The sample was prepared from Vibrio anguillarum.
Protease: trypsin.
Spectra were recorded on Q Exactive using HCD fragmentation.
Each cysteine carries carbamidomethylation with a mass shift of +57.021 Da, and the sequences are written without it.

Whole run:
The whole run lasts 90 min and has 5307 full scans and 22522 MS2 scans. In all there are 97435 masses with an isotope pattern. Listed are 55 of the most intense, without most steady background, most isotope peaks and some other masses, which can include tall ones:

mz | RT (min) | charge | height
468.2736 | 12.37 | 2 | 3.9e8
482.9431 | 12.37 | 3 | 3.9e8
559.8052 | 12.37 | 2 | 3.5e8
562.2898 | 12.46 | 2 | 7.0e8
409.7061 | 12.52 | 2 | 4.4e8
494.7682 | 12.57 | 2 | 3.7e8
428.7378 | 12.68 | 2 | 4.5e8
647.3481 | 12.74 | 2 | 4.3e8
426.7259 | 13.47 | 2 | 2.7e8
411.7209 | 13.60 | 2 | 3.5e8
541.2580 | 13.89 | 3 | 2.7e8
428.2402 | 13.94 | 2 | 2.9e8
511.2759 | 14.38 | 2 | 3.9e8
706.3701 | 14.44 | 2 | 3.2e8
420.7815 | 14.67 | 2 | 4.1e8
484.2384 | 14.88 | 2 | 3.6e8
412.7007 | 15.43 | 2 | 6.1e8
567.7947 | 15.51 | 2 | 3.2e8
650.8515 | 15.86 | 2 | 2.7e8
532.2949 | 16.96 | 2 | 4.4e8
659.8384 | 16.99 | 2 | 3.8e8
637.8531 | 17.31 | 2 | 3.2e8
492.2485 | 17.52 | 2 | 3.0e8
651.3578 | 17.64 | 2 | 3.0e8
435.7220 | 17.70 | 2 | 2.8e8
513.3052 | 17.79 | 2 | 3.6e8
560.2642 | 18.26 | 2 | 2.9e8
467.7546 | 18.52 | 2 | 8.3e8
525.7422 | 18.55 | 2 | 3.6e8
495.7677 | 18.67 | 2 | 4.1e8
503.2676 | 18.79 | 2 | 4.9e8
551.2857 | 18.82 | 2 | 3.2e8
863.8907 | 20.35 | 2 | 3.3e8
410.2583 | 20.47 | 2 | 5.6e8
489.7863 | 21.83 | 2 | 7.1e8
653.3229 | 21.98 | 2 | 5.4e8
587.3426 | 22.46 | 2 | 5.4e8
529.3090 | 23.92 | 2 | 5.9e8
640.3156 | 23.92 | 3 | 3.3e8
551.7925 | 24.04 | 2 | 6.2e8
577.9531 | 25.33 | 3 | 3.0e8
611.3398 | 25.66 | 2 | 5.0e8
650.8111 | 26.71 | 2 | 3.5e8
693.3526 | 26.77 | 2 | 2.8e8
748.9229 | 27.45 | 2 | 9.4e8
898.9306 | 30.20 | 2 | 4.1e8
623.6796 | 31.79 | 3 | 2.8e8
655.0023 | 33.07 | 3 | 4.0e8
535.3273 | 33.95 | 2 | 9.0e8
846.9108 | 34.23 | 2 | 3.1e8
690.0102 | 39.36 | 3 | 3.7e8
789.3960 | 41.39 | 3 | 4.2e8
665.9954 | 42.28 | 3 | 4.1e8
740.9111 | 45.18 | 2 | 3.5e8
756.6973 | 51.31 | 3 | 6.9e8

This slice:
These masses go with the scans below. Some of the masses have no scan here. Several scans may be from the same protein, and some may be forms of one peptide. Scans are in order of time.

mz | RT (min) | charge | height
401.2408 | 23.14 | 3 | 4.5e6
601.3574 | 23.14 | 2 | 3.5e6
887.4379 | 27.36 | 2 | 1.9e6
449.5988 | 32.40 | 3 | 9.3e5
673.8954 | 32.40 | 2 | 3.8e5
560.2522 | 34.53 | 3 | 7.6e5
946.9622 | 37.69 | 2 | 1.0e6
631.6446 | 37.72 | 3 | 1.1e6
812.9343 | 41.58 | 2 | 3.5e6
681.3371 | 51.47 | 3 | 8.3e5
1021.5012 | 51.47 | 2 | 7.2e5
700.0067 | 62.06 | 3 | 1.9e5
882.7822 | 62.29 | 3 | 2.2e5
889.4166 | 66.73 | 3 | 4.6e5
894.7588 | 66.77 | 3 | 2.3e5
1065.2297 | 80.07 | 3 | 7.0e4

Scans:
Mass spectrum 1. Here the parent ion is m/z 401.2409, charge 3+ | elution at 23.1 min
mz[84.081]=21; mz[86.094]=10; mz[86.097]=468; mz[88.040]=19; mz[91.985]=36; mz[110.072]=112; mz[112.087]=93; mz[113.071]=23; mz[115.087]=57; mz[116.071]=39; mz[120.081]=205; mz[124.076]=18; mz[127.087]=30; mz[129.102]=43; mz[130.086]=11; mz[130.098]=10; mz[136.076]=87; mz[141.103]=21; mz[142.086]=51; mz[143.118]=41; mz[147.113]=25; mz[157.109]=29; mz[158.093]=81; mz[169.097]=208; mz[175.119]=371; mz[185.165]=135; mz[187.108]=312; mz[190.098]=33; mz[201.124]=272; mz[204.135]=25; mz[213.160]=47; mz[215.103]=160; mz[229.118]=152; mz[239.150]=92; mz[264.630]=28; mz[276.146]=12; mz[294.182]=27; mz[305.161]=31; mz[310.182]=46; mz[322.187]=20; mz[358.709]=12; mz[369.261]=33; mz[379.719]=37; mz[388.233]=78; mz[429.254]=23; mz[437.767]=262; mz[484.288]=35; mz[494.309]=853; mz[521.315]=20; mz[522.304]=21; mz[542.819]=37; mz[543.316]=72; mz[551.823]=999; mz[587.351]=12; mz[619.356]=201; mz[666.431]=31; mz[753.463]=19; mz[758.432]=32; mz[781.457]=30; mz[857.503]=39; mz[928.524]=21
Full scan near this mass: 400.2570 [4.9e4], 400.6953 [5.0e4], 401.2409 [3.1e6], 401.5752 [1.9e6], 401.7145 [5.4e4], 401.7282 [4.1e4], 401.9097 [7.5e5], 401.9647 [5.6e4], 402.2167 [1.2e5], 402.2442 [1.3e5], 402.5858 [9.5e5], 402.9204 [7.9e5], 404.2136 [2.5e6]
Fragment ions: 175.12 (y_1 +R), 322.19 (y_2 +F), 522.30 (y_4 +SL), 619.36 (y_5 +P), 310.18 (y_5^2+), 388.23 (y_6^2+ +R), 437.77 (y_7^2+ +V), 494.31 (y_8^2+ +I), 551.82 (y_9^2+ +D), 215.10 (b_2 +VD), 157.11 (y_1-18), 158.09 (y_1-17), 305.16 (y_2-17), 758.43 (y_6-17), 379.72 (y_6-17^2+), 857.50 (y_7-17), 429.25 (y_7-17^2+), 542.82 (y_9-18^2+), 187.11 (a_2), 185.17 (IV-28 internal), 201.12 (SL internal), 213.16 (IV internal), 229.12 (DI internal), 369.26 (IVR internal), 484.29 (DIVR internal), 86.10 (L/I immonium), 88.04 (D immonium), 112.09 (R-17 immonium), 120.08 (F immonium)
Possible sequences:
1. VDIVRPSLFR: 0.99
Source protein: Outer-membrane lipoprotein carrier protein (lolA, A0AAW4B9J8)

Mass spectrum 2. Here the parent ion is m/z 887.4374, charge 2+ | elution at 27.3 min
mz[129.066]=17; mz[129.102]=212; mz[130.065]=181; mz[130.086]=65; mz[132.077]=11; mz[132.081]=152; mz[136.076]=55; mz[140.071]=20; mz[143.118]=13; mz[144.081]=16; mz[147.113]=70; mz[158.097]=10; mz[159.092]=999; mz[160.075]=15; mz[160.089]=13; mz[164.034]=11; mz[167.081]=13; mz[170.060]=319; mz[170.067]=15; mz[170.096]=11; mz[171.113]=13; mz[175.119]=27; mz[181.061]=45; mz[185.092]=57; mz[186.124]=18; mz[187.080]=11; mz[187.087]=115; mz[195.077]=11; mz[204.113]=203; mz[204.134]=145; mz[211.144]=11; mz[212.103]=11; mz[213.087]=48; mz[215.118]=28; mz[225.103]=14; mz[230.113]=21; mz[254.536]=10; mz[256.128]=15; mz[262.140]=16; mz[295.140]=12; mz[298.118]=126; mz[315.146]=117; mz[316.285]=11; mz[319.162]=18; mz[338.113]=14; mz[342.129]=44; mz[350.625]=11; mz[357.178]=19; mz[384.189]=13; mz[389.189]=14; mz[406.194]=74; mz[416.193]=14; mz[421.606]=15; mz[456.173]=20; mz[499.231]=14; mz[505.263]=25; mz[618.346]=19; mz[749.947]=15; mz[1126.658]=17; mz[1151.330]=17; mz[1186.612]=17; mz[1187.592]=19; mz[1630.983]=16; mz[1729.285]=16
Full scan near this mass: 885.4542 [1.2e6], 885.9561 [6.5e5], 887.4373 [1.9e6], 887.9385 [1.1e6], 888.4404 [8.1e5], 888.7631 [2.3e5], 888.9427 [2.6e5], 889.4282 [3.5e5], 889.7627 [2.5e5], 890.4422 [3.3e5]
Fragment ions: 147.11 (y_1 +K), 204.13 (y_2 +G), 319.16 (y_3 +D), 406.19 (y_4 +S), 505.26 (y_5 +V), 618.35 (y_6 +L), 315.15 (b_2 +WQ), 416.19 (b_3 +T), 129.10 (y_1-18), 130.09 (y_1-17), 186.12 (y_2-18), 298.12 (b_2-17), 499.23 (b_4-18), 185.09 (PD-28 internal), 212.10 (QT-18 internal), 213.09 (PD internal), 230.11 (QT internal), 342.13 (PDE internal), 357.18 (ENL internal), 456.17 (PDEN internal), 159.09 (W immonium)
Possible sequences:
1. WQTTAPDENLLVSDGK: 0.99
Source protein: Outer-membrane lipoprotein carrier protein (lolA, A0AAW4B9J8)

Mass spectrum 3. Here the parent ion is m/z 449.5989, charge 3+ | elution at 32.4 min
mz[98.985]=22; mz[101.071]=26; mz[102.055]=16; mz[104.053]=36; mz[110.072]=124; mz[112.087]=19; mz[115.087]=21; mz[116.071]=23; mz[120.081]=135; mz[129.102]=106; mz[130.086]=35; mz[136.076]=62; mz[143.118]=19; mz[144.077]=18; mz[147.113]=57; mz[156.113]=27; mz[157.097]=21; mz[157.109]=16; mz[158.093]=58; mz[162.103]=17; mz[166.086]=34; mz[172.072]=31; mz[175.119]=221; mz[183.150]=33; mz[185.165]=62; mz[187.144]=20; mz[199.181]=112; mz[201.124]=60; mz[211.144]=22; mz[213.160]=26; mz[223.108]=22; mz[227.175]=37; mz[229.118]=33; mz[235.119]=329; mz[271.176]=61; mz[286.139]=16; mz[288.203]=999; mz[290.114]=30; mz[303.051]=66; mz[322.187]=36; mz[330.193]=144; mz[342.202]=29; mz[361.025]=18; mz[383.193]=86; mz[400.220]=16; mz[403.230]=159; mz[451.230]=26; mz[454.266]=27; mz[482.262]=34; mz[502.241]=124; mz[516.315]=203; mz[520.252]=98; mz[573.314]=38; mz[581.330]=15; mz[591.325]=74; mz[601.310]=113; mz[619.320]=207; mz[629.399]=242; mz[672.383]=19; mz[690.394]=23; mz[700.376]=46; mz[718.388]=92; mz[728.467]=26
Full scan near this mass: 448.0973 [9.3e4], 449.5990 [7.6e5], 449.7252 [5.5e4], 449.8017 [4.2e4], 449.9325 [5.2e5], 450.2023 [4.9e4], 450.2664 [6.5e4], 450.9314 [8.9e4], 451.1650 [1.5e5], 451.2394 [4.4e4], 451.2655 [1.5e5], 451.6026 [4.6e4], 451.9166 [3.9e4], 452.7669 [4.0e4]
Fragment ions: 175.12 (y_1 +R), 288.20 (y_2 +L), 403.23 (y_3 +D), 516.32 (y_4 +L), 629.40 (y_5 +L), 728.47 (y_6 +V), 235.12 (b_2 +HP), 520.25 (b_5 +LGD), 619.32 (b_6 +V), 718.39 (b_7 +V), 157.11 (y_1-18), 158.09 (y_1-17), 271.18 (y_2-17), 330.19 (b_3-18), 502.24 (b_5-18), 601.31 (b_6-18), 700.38 (b_7-18), 591.33 (a_6), 690.39 (a_7), 183.15 (PL-28 internal), 185.17 (VL-28 internal), 199.18 (LL-28 internal), 201.12 (LD-28 internal), 211.14 (PL internal), 213.16 (VL internal), 227.18 (LL internal), 229.12 (LD internal), 286.14 (LGD internal), 342.20 (LLD internal), 383.19 (PLGD internal), 482.26 (PLGDV internal), 581.33 (PLGDVV internal), 110.07 (H immonium), 112.09 (R-17 immonium)
Possible sequences:
1. HPLGDVVLLDLR: 0.99
Source protein: Fumarate reductase flavoprotein subunit (ERJ77_08840, A0AAW4BC75)

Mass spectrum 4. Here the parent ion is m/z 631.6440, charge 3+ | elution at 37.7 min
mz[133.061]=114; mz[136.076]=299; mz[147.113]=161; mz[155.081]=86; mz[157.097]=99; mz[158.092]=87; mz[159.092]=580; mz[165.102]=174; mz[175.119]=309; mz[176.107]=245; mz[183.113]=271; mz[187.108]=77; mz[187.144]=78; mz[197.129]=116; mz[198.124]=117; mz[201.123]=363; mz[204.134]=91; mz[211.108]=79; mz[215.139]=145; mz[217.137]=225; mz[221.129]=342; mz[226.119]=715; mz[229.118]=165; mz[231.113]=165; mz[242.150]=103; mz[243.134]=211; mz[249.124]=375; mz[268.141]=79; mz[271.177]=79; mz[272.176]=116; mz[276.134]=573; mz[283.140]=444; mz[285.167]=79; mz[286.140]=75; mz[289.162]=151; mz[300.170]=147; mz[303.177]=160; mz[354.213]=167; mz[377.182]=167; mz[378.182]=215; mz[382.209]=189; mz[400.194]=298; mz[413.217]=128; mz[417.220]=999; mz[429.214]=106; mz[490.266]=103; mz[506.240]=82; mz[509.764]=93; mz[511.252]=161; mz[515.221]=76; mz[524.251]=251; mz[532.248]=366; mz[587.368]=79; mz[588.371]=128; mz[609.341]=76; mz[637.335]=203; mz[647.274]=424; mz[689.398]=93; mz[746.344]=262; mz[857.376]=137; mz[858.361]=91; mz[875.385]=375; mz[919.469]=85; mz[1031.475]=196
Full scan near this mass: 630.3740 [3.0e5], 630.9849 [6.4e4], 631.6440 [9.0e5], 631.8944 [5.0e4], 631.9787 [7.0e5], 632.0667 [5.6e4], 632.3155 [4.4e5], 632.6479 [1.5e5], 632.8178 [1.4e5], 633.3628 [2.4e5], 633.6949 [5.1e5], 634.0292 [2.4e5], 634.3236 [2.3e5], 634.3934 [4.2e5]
Fragment ions: 133.06 (y_1 +N), 289.16 (y_2 +R), 417.22 (y_3 +Q), 532.25 (y_4 +D), 647.27 (y_5 +D), 746.34 (y_6 +V), 875.39 (y_7 +E), 1031.48 (y_9 +GV), 249.12 (b_2 +FT), 524.25 (b_4 +FQ), 637.34 (b_5 +I), 919.47 (b_8 +PQG), 400.19 (y_3-17), 515.22 (y_4-17), 857.38 (y_7-18), 858.36 (y_7-17), 231.11 (b_2-18), 378.18 (b_3-18), 506.24 (b_4-18), 221.13 (a_2), 609.34 (a_5), 283.14 (PQG internal), 286.14 (GVE internal), 377.18 (TFQ internal), 382.21 (PQGV internal), 490.27 (TFQI internal), 511.25 (PQGVE internal)
Possible sequences:
1. FTFQIPQGVEVDDQRN: 0.99
Source protein: Outer-membrane lipoprotein carrier protein (lolA, A0AAW4B9J8)

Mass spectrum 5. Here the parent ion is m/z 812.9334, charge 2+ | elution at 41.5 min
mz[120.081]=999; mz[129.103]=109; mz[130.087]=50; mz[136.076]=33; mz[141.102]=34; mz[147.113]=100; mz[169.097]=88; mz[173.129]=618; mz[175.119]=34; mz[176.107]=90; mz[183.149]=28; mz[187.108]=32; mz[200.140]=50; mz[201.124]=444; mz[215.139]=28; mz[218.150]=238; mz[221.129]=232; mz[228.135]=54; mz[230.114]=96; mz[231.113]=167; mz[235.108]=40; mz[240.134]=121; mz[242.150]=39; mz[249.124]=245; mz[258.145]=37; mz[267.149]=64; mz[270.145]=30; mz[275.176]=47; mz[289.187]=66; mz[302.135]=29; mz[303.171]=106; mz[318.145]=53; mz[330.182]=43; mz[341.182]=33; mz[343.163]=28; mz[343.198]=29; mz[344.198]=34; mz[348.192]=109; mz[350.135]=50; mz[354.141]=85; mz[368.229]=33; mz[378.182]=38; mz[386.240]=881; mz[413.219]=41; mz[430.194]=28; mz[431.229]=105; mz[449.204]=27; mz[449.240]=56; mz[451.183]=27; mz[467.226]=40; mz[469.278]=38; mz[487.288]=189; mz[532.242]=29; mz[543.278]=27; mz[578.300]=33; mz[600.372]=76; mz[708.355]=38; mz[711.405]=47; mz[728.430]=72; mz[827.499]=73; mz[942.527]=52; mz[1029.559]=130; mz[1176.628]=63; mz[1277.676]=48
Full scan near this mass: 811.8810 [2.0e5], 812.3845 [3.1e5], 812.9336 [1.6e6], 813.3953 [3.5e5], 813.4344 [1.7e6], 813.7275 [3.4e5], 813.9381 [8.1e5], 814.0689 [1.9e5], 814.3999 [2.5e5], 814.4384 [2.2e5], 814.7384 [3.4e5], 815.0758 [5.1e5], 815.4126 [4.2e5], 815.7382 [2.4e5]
Fragment ions: 147.11 (y_1 +K), 218.15 (y_2 +A), 289.19 (y_3 +A), 386.24 (y_4 +P), 487.29 (y_5 +T), 600.37 (y_6 +L), 728.43 (y_7 +Q), 827.50 (y_8 +V), 942.53 (y_9 +D), 1029.56 (y_10 +S), 1176.63 (y_11 +F), 1277.68 (y_12 +T), 201.12 (b_2 +SL), 348.19 (b_3 +F), 449.24 (b_4 +T), 129.10 (y_1-18), 130.09 (y_1-17), 200.14 (y_2-18), 368.23 (y_4-18), 469.28 (y_5-18), 711.41 (y_7-17), 330.18 (b_3-18), 431.23 (b_4-18), 578.30 (b_5-18), 173.13 (a_2), 141.10 (PA-28 internal), 169.10 (PA internal), 215.14 (LT internal), 221.13 (FT-28 internal), 228.14 (VQ internal), 231.11 (FT-18 internal), 235.11 (FS internal), 240.13 (PAA internal), 242.15 (QL internal), 249.12 (FT internal), 270.15 (TPA internal), 302.14 (SDV internal), 341.18 (TPAA internal), 343.16 (DVQ internal), 343.20 (QLT internal), 350.14 (FSD internal), 430.19 (SDVQ internal), 449.20 (FSDV internal), 451.18 (TFSD internal), 120.08 (F immonium)
Possible sequences:
1. SLFTFSDVQLTPAAK: 0.99
Source protein: Outer-membrane lipoprotein carrier protein (lolA, A0AAW4B9J8)

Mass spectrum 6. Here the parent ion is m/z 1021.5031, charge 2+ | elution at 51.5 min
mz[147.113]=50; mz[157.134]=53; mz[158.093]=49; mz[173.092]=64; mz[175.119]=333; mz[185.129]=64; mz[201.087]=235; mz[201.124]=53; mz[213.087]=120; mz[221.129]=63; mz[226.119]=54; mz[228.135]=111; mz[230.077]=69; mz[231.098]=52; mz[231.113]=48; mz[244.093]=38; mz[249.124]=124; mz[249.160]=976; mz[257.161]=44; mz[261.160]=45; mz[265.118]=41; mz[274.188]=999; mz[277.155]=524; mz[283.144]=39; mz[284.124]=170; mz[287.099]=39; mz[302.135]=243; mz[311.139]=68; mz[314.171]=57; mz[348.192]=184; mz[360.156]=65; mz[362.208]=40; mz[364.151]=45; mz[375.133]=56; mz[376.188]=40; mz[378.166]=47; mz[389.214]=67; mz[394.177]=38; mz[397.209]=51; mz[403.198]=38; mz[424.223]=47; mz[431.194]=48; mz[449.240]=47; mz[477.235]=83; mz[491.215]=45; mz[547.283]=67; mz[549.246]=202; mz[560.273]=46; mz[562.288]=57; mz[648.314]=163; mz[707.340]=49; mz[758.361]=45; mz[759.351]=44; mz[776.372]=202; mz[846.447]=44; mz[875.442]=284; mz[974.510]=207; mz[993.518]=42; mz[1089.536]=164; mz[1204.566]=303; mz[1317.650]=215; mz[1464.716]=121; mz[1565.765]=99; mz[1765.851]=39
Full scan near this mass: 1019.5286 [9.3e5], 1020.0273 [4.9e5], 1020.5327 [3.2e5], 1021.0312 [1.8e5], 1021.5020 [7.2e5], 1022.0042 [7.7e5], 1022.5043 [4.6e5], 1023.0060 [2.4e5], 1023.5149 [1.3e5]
Fragment ions: 175.12 (y_1 +R), 274.19 (y_2 +V), 389.21 (y_3 +D), 549.25 (y_4 +C), 648.31 (y_5 +V), 776.37 (y_6 +Q), 875.44 (y_7 +V), 974.51 (y_8 +V), 1089.54 (y_9 +D), 1204.57 (y_10 +D), 1317.65 (y_11 +L), 1464.72 (y_12 +F), 1565.77 (y_13 +T), 1765.85 (y_15 +AE), 277.16 (b_2 +YI), 348.19 (b_3 +A), 477.24 (b_4 +E), 158.09 (y_1-17), 257.16 (y_2-17), 758.36 (y_6-18), 759.35 (y_6-17), 560.27 (b_5-18), 707.34 (b_6-18), 249.16 (a_2), 449.24 (a_4), 157.13 (IA-28 internal), 173.09 (AE-28 internal), 185.13 (IA internal), 201.09 (AE internal), 213.09 (ET-18 internal), 221.13 (TF-28 internal), 228.14 (VQ internal), 231.10 (ET internal), 231.11 (TF-18 internal), 249.12 (TF internal), 261.16 (FL internal), 284.12 (AET-18 internal), 302.14 (AET internal), 314.17 (IAE internal), 360.16 (ETF-18 internal), 362.21 (TFL internal), 375.13 (VCD internal), 376.19 (FLD internal), 378.17 (ETF internal), 491.22 (FLDD internal)
Possible sequences:
1. YIAETFLDDVVQVCDVR: 0.99
Source protein: Purine nucleoside phosphorylase DeoD-type (deoD, A0A191W5X4)

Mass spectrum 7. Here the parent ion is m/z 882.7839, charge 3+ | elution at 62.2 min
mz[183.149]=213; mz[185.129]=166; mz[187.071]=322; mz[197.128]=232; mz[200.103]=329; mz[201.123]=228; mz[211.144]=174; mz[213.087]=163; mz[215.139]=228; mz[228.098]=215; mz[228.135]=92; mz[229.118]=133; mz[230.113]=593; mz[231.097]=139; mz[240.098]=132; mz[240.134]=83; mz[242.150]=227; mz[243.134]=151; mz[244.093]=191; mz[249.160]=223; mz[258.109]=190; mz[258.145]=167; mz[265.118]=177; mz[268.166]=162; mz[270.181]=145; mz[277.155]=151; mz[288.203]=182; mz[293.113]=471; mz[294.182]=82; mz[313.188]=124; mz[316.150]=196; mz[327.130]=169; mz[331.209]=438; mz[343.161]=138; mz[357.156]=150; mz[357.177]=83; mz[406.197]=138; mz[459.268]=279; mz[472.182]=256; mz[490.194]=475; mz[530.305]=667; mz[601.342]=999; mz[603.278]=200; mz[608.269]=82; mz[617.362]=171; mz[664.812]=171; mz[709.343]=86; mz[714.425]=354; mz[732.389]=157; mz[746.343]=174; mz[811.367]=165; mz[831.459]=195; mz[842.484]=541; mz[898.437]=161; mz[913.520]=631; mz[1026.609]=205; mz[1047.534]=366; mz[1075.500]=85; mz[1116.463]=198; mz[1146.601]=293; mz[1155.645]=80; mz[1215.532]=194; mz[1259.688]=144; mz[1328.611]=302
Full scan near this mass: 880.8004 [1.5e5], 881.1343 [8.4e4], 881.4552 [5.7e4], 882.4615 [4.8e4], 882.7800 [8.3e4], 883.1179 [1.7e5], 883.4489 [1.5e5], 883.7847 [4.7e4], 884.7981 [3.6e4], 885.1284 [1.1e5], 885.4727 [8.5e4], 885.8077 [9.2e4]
Fragment ions: 331.21 (y_3 +GVR), 459.27 (y_4 +Q), 530.31 (y_5 +A), 601.34 (y_6 +A), 714.43 (y_7 +L), 842.48 (y_8 +Q), 913.52 (y_9 +A), 1026.61 (y_10 +I), 1155.65 (y_11 +E), 187.07 (b_2 +GE), 1116.46 (b_10), 1215.53 (b_11 +V), 608.27 (b_11^2+), 1328.61 (b_12 +L), 664.81 (b_12^2+), 746.34 (b_13^2+ +Y), 313.19 (IAQ internal), 316.15 (EVS internal), 406.20 (LYE internal)
Possible sequences:
1. GEEVSRPMDDVLYEIAQLAAQGVR: 0.99
Source protein: tRNA-2-methylthio-N(6)-dimethylallyladenosine synthase (miaB, A0ABR9Z181)

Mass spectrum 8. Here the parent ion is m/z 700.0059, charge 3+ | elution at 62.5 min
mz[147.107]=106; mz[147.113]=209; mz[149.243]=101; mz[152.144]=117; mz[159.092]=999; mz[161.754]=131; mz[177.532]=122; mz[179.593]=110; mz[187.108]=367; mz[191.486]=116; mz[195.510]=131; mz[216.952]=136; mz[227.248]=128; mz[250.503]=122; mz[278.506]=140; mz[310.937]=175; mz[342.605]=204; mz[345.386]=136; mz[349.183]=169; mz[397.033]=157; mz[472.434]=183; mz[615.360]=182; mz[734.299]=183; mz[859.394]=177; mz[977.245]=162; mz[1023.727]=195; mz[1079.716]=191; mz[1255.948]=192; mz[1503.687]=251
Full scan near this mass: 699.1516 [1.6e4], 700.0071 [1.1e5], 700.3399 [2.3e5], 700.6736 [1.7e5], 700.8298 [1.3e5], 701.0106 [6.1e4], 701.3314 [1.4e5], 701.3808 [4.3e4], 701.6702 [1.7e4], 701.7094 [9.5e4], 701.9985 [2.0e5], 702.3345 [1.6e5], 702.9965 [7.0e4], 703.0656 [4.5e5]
Fragment ions: no assignments
Possible sequences: no confident match

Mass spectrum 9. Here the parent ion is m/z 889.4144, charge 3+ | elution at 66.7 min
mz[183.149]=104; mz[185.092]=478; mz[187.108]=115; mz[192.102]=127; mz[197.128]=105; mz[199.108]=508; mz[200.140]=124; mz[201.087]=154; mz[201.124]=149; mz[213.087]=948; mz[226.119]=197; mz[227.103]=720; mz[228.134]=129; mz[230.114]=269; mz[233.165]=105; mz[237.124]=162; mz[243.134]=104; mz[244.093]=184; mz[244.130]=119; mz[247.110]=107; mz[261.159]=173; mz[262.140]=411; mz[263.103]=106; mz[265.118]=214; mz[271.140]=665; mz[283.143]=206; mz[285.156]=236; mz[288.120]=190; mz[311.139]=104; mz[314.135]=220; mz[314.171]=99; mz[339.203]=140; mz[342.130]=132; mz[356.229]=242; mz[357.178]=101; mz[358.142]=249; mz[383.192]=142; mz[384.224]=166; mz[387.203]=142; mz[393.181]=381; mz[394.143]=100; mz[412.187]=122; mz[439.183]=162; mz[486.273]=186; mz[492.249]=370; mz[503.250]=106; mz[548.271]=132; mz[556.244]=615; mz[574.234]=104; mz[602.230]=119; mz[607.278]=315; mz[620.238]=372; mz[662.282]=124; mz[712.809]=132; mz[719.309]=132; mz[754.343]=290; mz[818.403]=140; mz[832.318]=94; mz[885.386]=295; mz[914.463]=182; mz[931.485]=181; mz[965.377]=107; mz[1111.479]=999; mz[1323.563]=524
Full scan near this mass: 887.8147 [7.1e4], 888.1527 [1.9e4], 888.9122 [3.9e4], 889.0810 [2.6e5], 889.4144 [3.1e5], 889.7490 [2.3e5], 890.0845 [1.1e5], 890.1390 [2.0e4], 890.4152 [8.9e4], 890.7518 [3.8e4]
Fragment ions: 262.14 (y_2 +DK), 393.18 (y_3 +M), 492.25 (y_4 +V), 607.28 (y_5 +D), 754.34 (y_6 +F), 885.39 (y_7 +M), 1111.48 (y_9 +PE), 556.24 (y_9^2+), 1323.56 (y_11 +PD), 662.28 (y_11^2+), 712.81 (y_12^2+ +T), 271.14 (b_3 +VGN), 384.22 (b_4 +L), 818.40 (b_8), 931.49 (b_9 +L), 244.13 (y_2-18), 914.46 (b_9-17), 356.23 (a_4), 285.16 (GNL internal), 288.12 (SAE internal), 314.14 (TPD internal), 314.17 (AEL internal), 342.13 (DPE internal), 358.14 (PEM internal), 394.14 (MFD internal), 412.19 (FYT internal), 439.18 (PDPE internal), 620.24 (PEMFD internal), 719.31 (PEMFDV internal)
Possible sequences:
1. VGNLFSAELFYTPDPEMFDVMDK at M+1: 0.99
Source protein: Purine nucleoside phosphorylase DeoD-type (deoD, A0A191W5X4)

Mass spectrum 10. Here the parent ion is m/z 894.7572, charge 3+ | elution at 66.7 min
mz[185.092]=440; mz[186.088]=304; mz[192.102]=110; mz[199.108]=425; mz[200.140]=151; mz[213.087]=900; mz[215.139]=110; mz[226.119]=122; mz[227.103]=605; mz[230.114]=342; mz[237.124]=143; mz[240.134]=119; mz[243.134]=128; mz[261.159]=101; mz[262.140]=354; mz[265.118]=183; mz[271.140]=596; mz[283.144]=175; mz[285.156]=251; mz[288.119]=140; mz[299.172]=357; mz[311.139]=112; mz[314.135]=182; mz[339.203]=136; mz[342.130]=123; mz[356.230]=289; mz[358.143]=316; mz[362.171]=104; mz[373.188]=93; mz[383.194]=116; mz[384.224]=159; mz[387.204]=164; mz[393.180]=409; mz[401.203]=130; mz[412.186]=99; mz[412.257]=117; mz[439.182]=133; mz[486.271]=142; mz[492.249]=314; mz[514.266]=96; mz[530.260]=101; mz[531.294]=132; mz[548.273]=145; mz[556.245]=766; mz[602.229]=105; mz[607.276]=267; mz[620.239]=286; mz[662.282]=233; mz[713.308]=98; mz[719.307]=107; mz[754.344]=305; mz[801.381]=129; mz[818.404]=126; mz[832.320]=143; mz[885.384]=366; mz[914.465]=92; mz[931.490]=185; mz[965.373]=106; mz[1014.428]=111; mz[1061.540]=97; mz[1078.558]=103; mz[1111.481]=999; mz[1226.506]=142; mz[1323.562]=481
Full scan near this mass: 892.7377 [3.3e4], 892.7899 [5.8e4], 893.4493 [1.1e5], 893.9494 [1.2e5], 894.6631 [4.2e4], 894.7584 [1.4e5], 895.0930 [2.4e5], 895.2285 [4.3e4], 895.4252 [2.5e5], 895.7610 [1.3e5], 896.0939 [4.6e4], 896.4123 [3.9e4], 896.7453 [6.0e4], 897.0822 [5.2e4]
Fragment ions: 262.14 (y_2 +DK), 393.18 (y_3 +M), 492.25 (y_4 +V), 607.28 (y_5 +D), 754.34 (y_6 +F), 885.38 (y_7 +M), 1014.43 (y_8 +E), 1111.48 (y_9 +P), 556.25 (y_9^2+), 1226.51 (y_10 +D), 271.14 (b_3 +VGN), 384.22 (b_4 +L), 531.29 (b_5 +F), 818.40 (b_8 +SAE), 931.49 (b_9 +L), 1078.56 (b_10 +F), 514.27 (b_5-17), 801.38 (b_8-17), 914.47 (b_9-17), 1061.54 (b_10-17), 356.23 (a_4), 285.16 (GNL internal), 288.12 (SAE internal), 342.13 (DPE internal), 358.14 (PEM internal), 362.17 (FDV internal), 401.20 (SAEL internal), 412.19 (FYT internal), 620.24 (PEMFD internal), 719.31 (PEMFDV internal)
Possible sequences:
1. VGNLFSAELFYTP(ox)DPEMFDVMDK at M+1: 0.90
Source protein: Purine nucleoside phosphorylase DeoD-type (deoD, A0A191W5X4)

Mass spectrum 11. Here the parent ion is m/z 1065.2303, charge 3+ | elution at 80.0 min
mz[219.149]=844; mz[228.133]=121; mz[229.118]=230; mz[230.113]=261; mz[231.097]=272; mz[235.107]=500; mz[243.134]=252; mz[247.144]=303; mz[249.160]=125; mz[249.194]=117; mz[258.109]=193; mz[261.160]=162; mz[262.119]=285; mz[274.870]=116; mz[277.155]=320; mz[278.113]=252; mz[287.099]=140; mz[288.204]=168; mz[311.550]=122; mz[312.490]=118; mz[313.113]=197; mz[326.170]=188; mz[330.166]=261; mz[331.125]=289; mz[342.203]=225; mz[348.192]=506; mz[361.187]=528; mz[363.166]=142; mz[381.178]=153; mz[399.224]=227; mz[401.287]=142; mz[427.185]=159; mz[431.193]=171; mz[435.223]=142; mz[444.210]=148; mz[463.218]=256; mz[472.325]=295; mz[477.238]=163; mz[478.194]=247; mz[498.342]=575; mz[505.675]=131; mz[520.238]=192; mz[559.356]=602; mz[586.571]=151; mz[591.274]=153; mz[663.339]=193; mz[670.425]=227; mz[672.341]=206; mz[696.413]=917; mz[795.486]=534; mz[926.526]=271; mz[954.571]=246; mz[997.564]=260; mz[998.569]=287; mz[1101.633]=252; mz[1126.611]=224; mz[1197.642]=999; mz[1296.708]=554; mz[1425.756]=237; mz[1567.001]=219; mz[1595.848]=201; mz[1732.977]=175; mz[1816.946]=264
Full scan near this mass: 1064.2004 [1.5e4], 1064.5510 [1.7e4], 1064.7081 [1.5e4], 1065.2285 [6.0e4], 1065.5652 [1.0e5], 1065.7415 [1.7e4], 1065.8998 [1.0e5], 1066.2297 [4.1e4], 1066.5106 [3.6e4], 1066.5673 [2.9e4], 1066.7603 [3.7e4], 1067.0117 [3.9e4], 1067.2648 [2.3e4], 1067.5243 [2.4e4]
Fragment ions: 288.20 (y_2 +LR), 401.29 (y_3 +I), 472.33 (y_4 +A), 559.36 (y_5 +S), 696.41 (y_6 +H), 795.49 (y_7 +V), 926.53 (y_8 +M), 997.56 (y_9 +A), 1126.61 (y_10 +E), 1197.64 (y_11 +A), 1296.71 (y_12 +V), 1425.76 (y_13 +E), 1595.85 (y_15 +GL), 247.14 (b_2 +VF), 361.19 (b_3 +N), 672.34 (b_6-18), 219.15 (a_2), 229.12 (DL internal), 235.11 (YA internal), 243.13 (IE internal), 249.16 (LY-28 internal), 262.12 (FN internal), 277.16 (LY internal), 278.11 (GYG internal), 313.11 (NTD-18 internal), 330.17 (TDL internal), 331.13 (NTD internal), 342.20 (DLL internal), 348.19 (LYA internal), 363.17 (FNT internal), 399.22 (IEVG internal), 431.19 (EAMV internal), 444.21 (NTDL internal), 463.22 (YGLE internal), 477.24 (YAIE internal), 478.19 (FNTD internal), 998.57 (y_9 M+1)
Possible sequences:
1. VFNTDLLYAIEVGYGLEVAEAMVHSAILR: 0.99
Source protein: Fumarate reductase flavoprotein subunit (ERJ77_08840, A0AAW4BC75)

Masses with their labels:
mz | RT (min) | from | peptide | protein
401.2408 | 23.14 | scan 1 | VDIVRPSLFR | lolA
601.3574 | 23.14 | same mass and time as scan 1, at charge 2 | VDIVRPSLFR | lolA
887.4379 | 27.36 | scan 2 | WQTTAPDENLLVSDGK | lolA
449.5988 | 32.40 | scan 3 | HPLGDVVLLDLR | Fumarate reductase flavoprotein subunit (A0AAW4BC75)
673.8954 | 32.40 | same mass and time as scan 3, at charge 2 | HPLGDVVLLDLR | Fumarate reductase flavoprotein subunit (A0AAW4BC75)
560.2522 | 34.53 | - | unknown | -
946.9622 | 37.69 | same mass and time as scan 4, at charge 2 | FTFQIPQGVEVDDQRN | lolA
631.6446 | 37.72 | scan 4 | FTFQIPQGVEVDDQRN | lolA
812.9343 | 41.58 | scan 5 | SLFTFSDVQLTPAAK | lolA
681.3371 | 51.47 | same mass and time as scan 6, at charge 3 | YIAETFLDDVVQVCDVR | deoD
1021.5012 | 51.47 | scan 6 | YIAETFLDDVVQVCDVR | deoD
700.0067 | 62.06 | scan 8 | unknown | -
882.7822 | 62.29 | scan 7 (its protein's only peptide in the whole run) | GEEVSRPMDDVLYEIAQLAAQGVR | miaB (rests on one peptide)
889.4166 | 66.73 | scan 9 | VGNLFSAELFYTPDPEMFDVMDK at M+1 | deoD
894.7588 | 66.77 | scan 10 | VGNLFSAELFYTP(ox)DPEMFDVMDK at M+1 | deoD
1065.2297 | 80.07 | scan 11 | VFNTDLLYAIEVGYGLEVAEAMVHSAILR | Fumarate reductase flavoprotein subunit (A0AAW4BC75)

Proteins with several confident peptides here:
- Scans 1, 2, 4 and 5: 4 peptides of Outer-membrane lipoprotein carrier protein (lolA, A0AAW4B9J8). These scans cover residues 57-82, 168-182 and 185-200 of its 200 residues.
- Scans 3 and 11: 2 peptides of Fumarate reductase flavoprotein subunit (ERJ77_08840, A0AAW4BC75). These scans cover residues 307-318 and 498-526 of its 604 residues.
- Scans 6, 9 and 10: 2 peptides of Purine nucleoside phosphorylase DeoD-type (deoD, A0A191W5X4). These scans cover residues 28-44 and 151-173 of its 239 residues.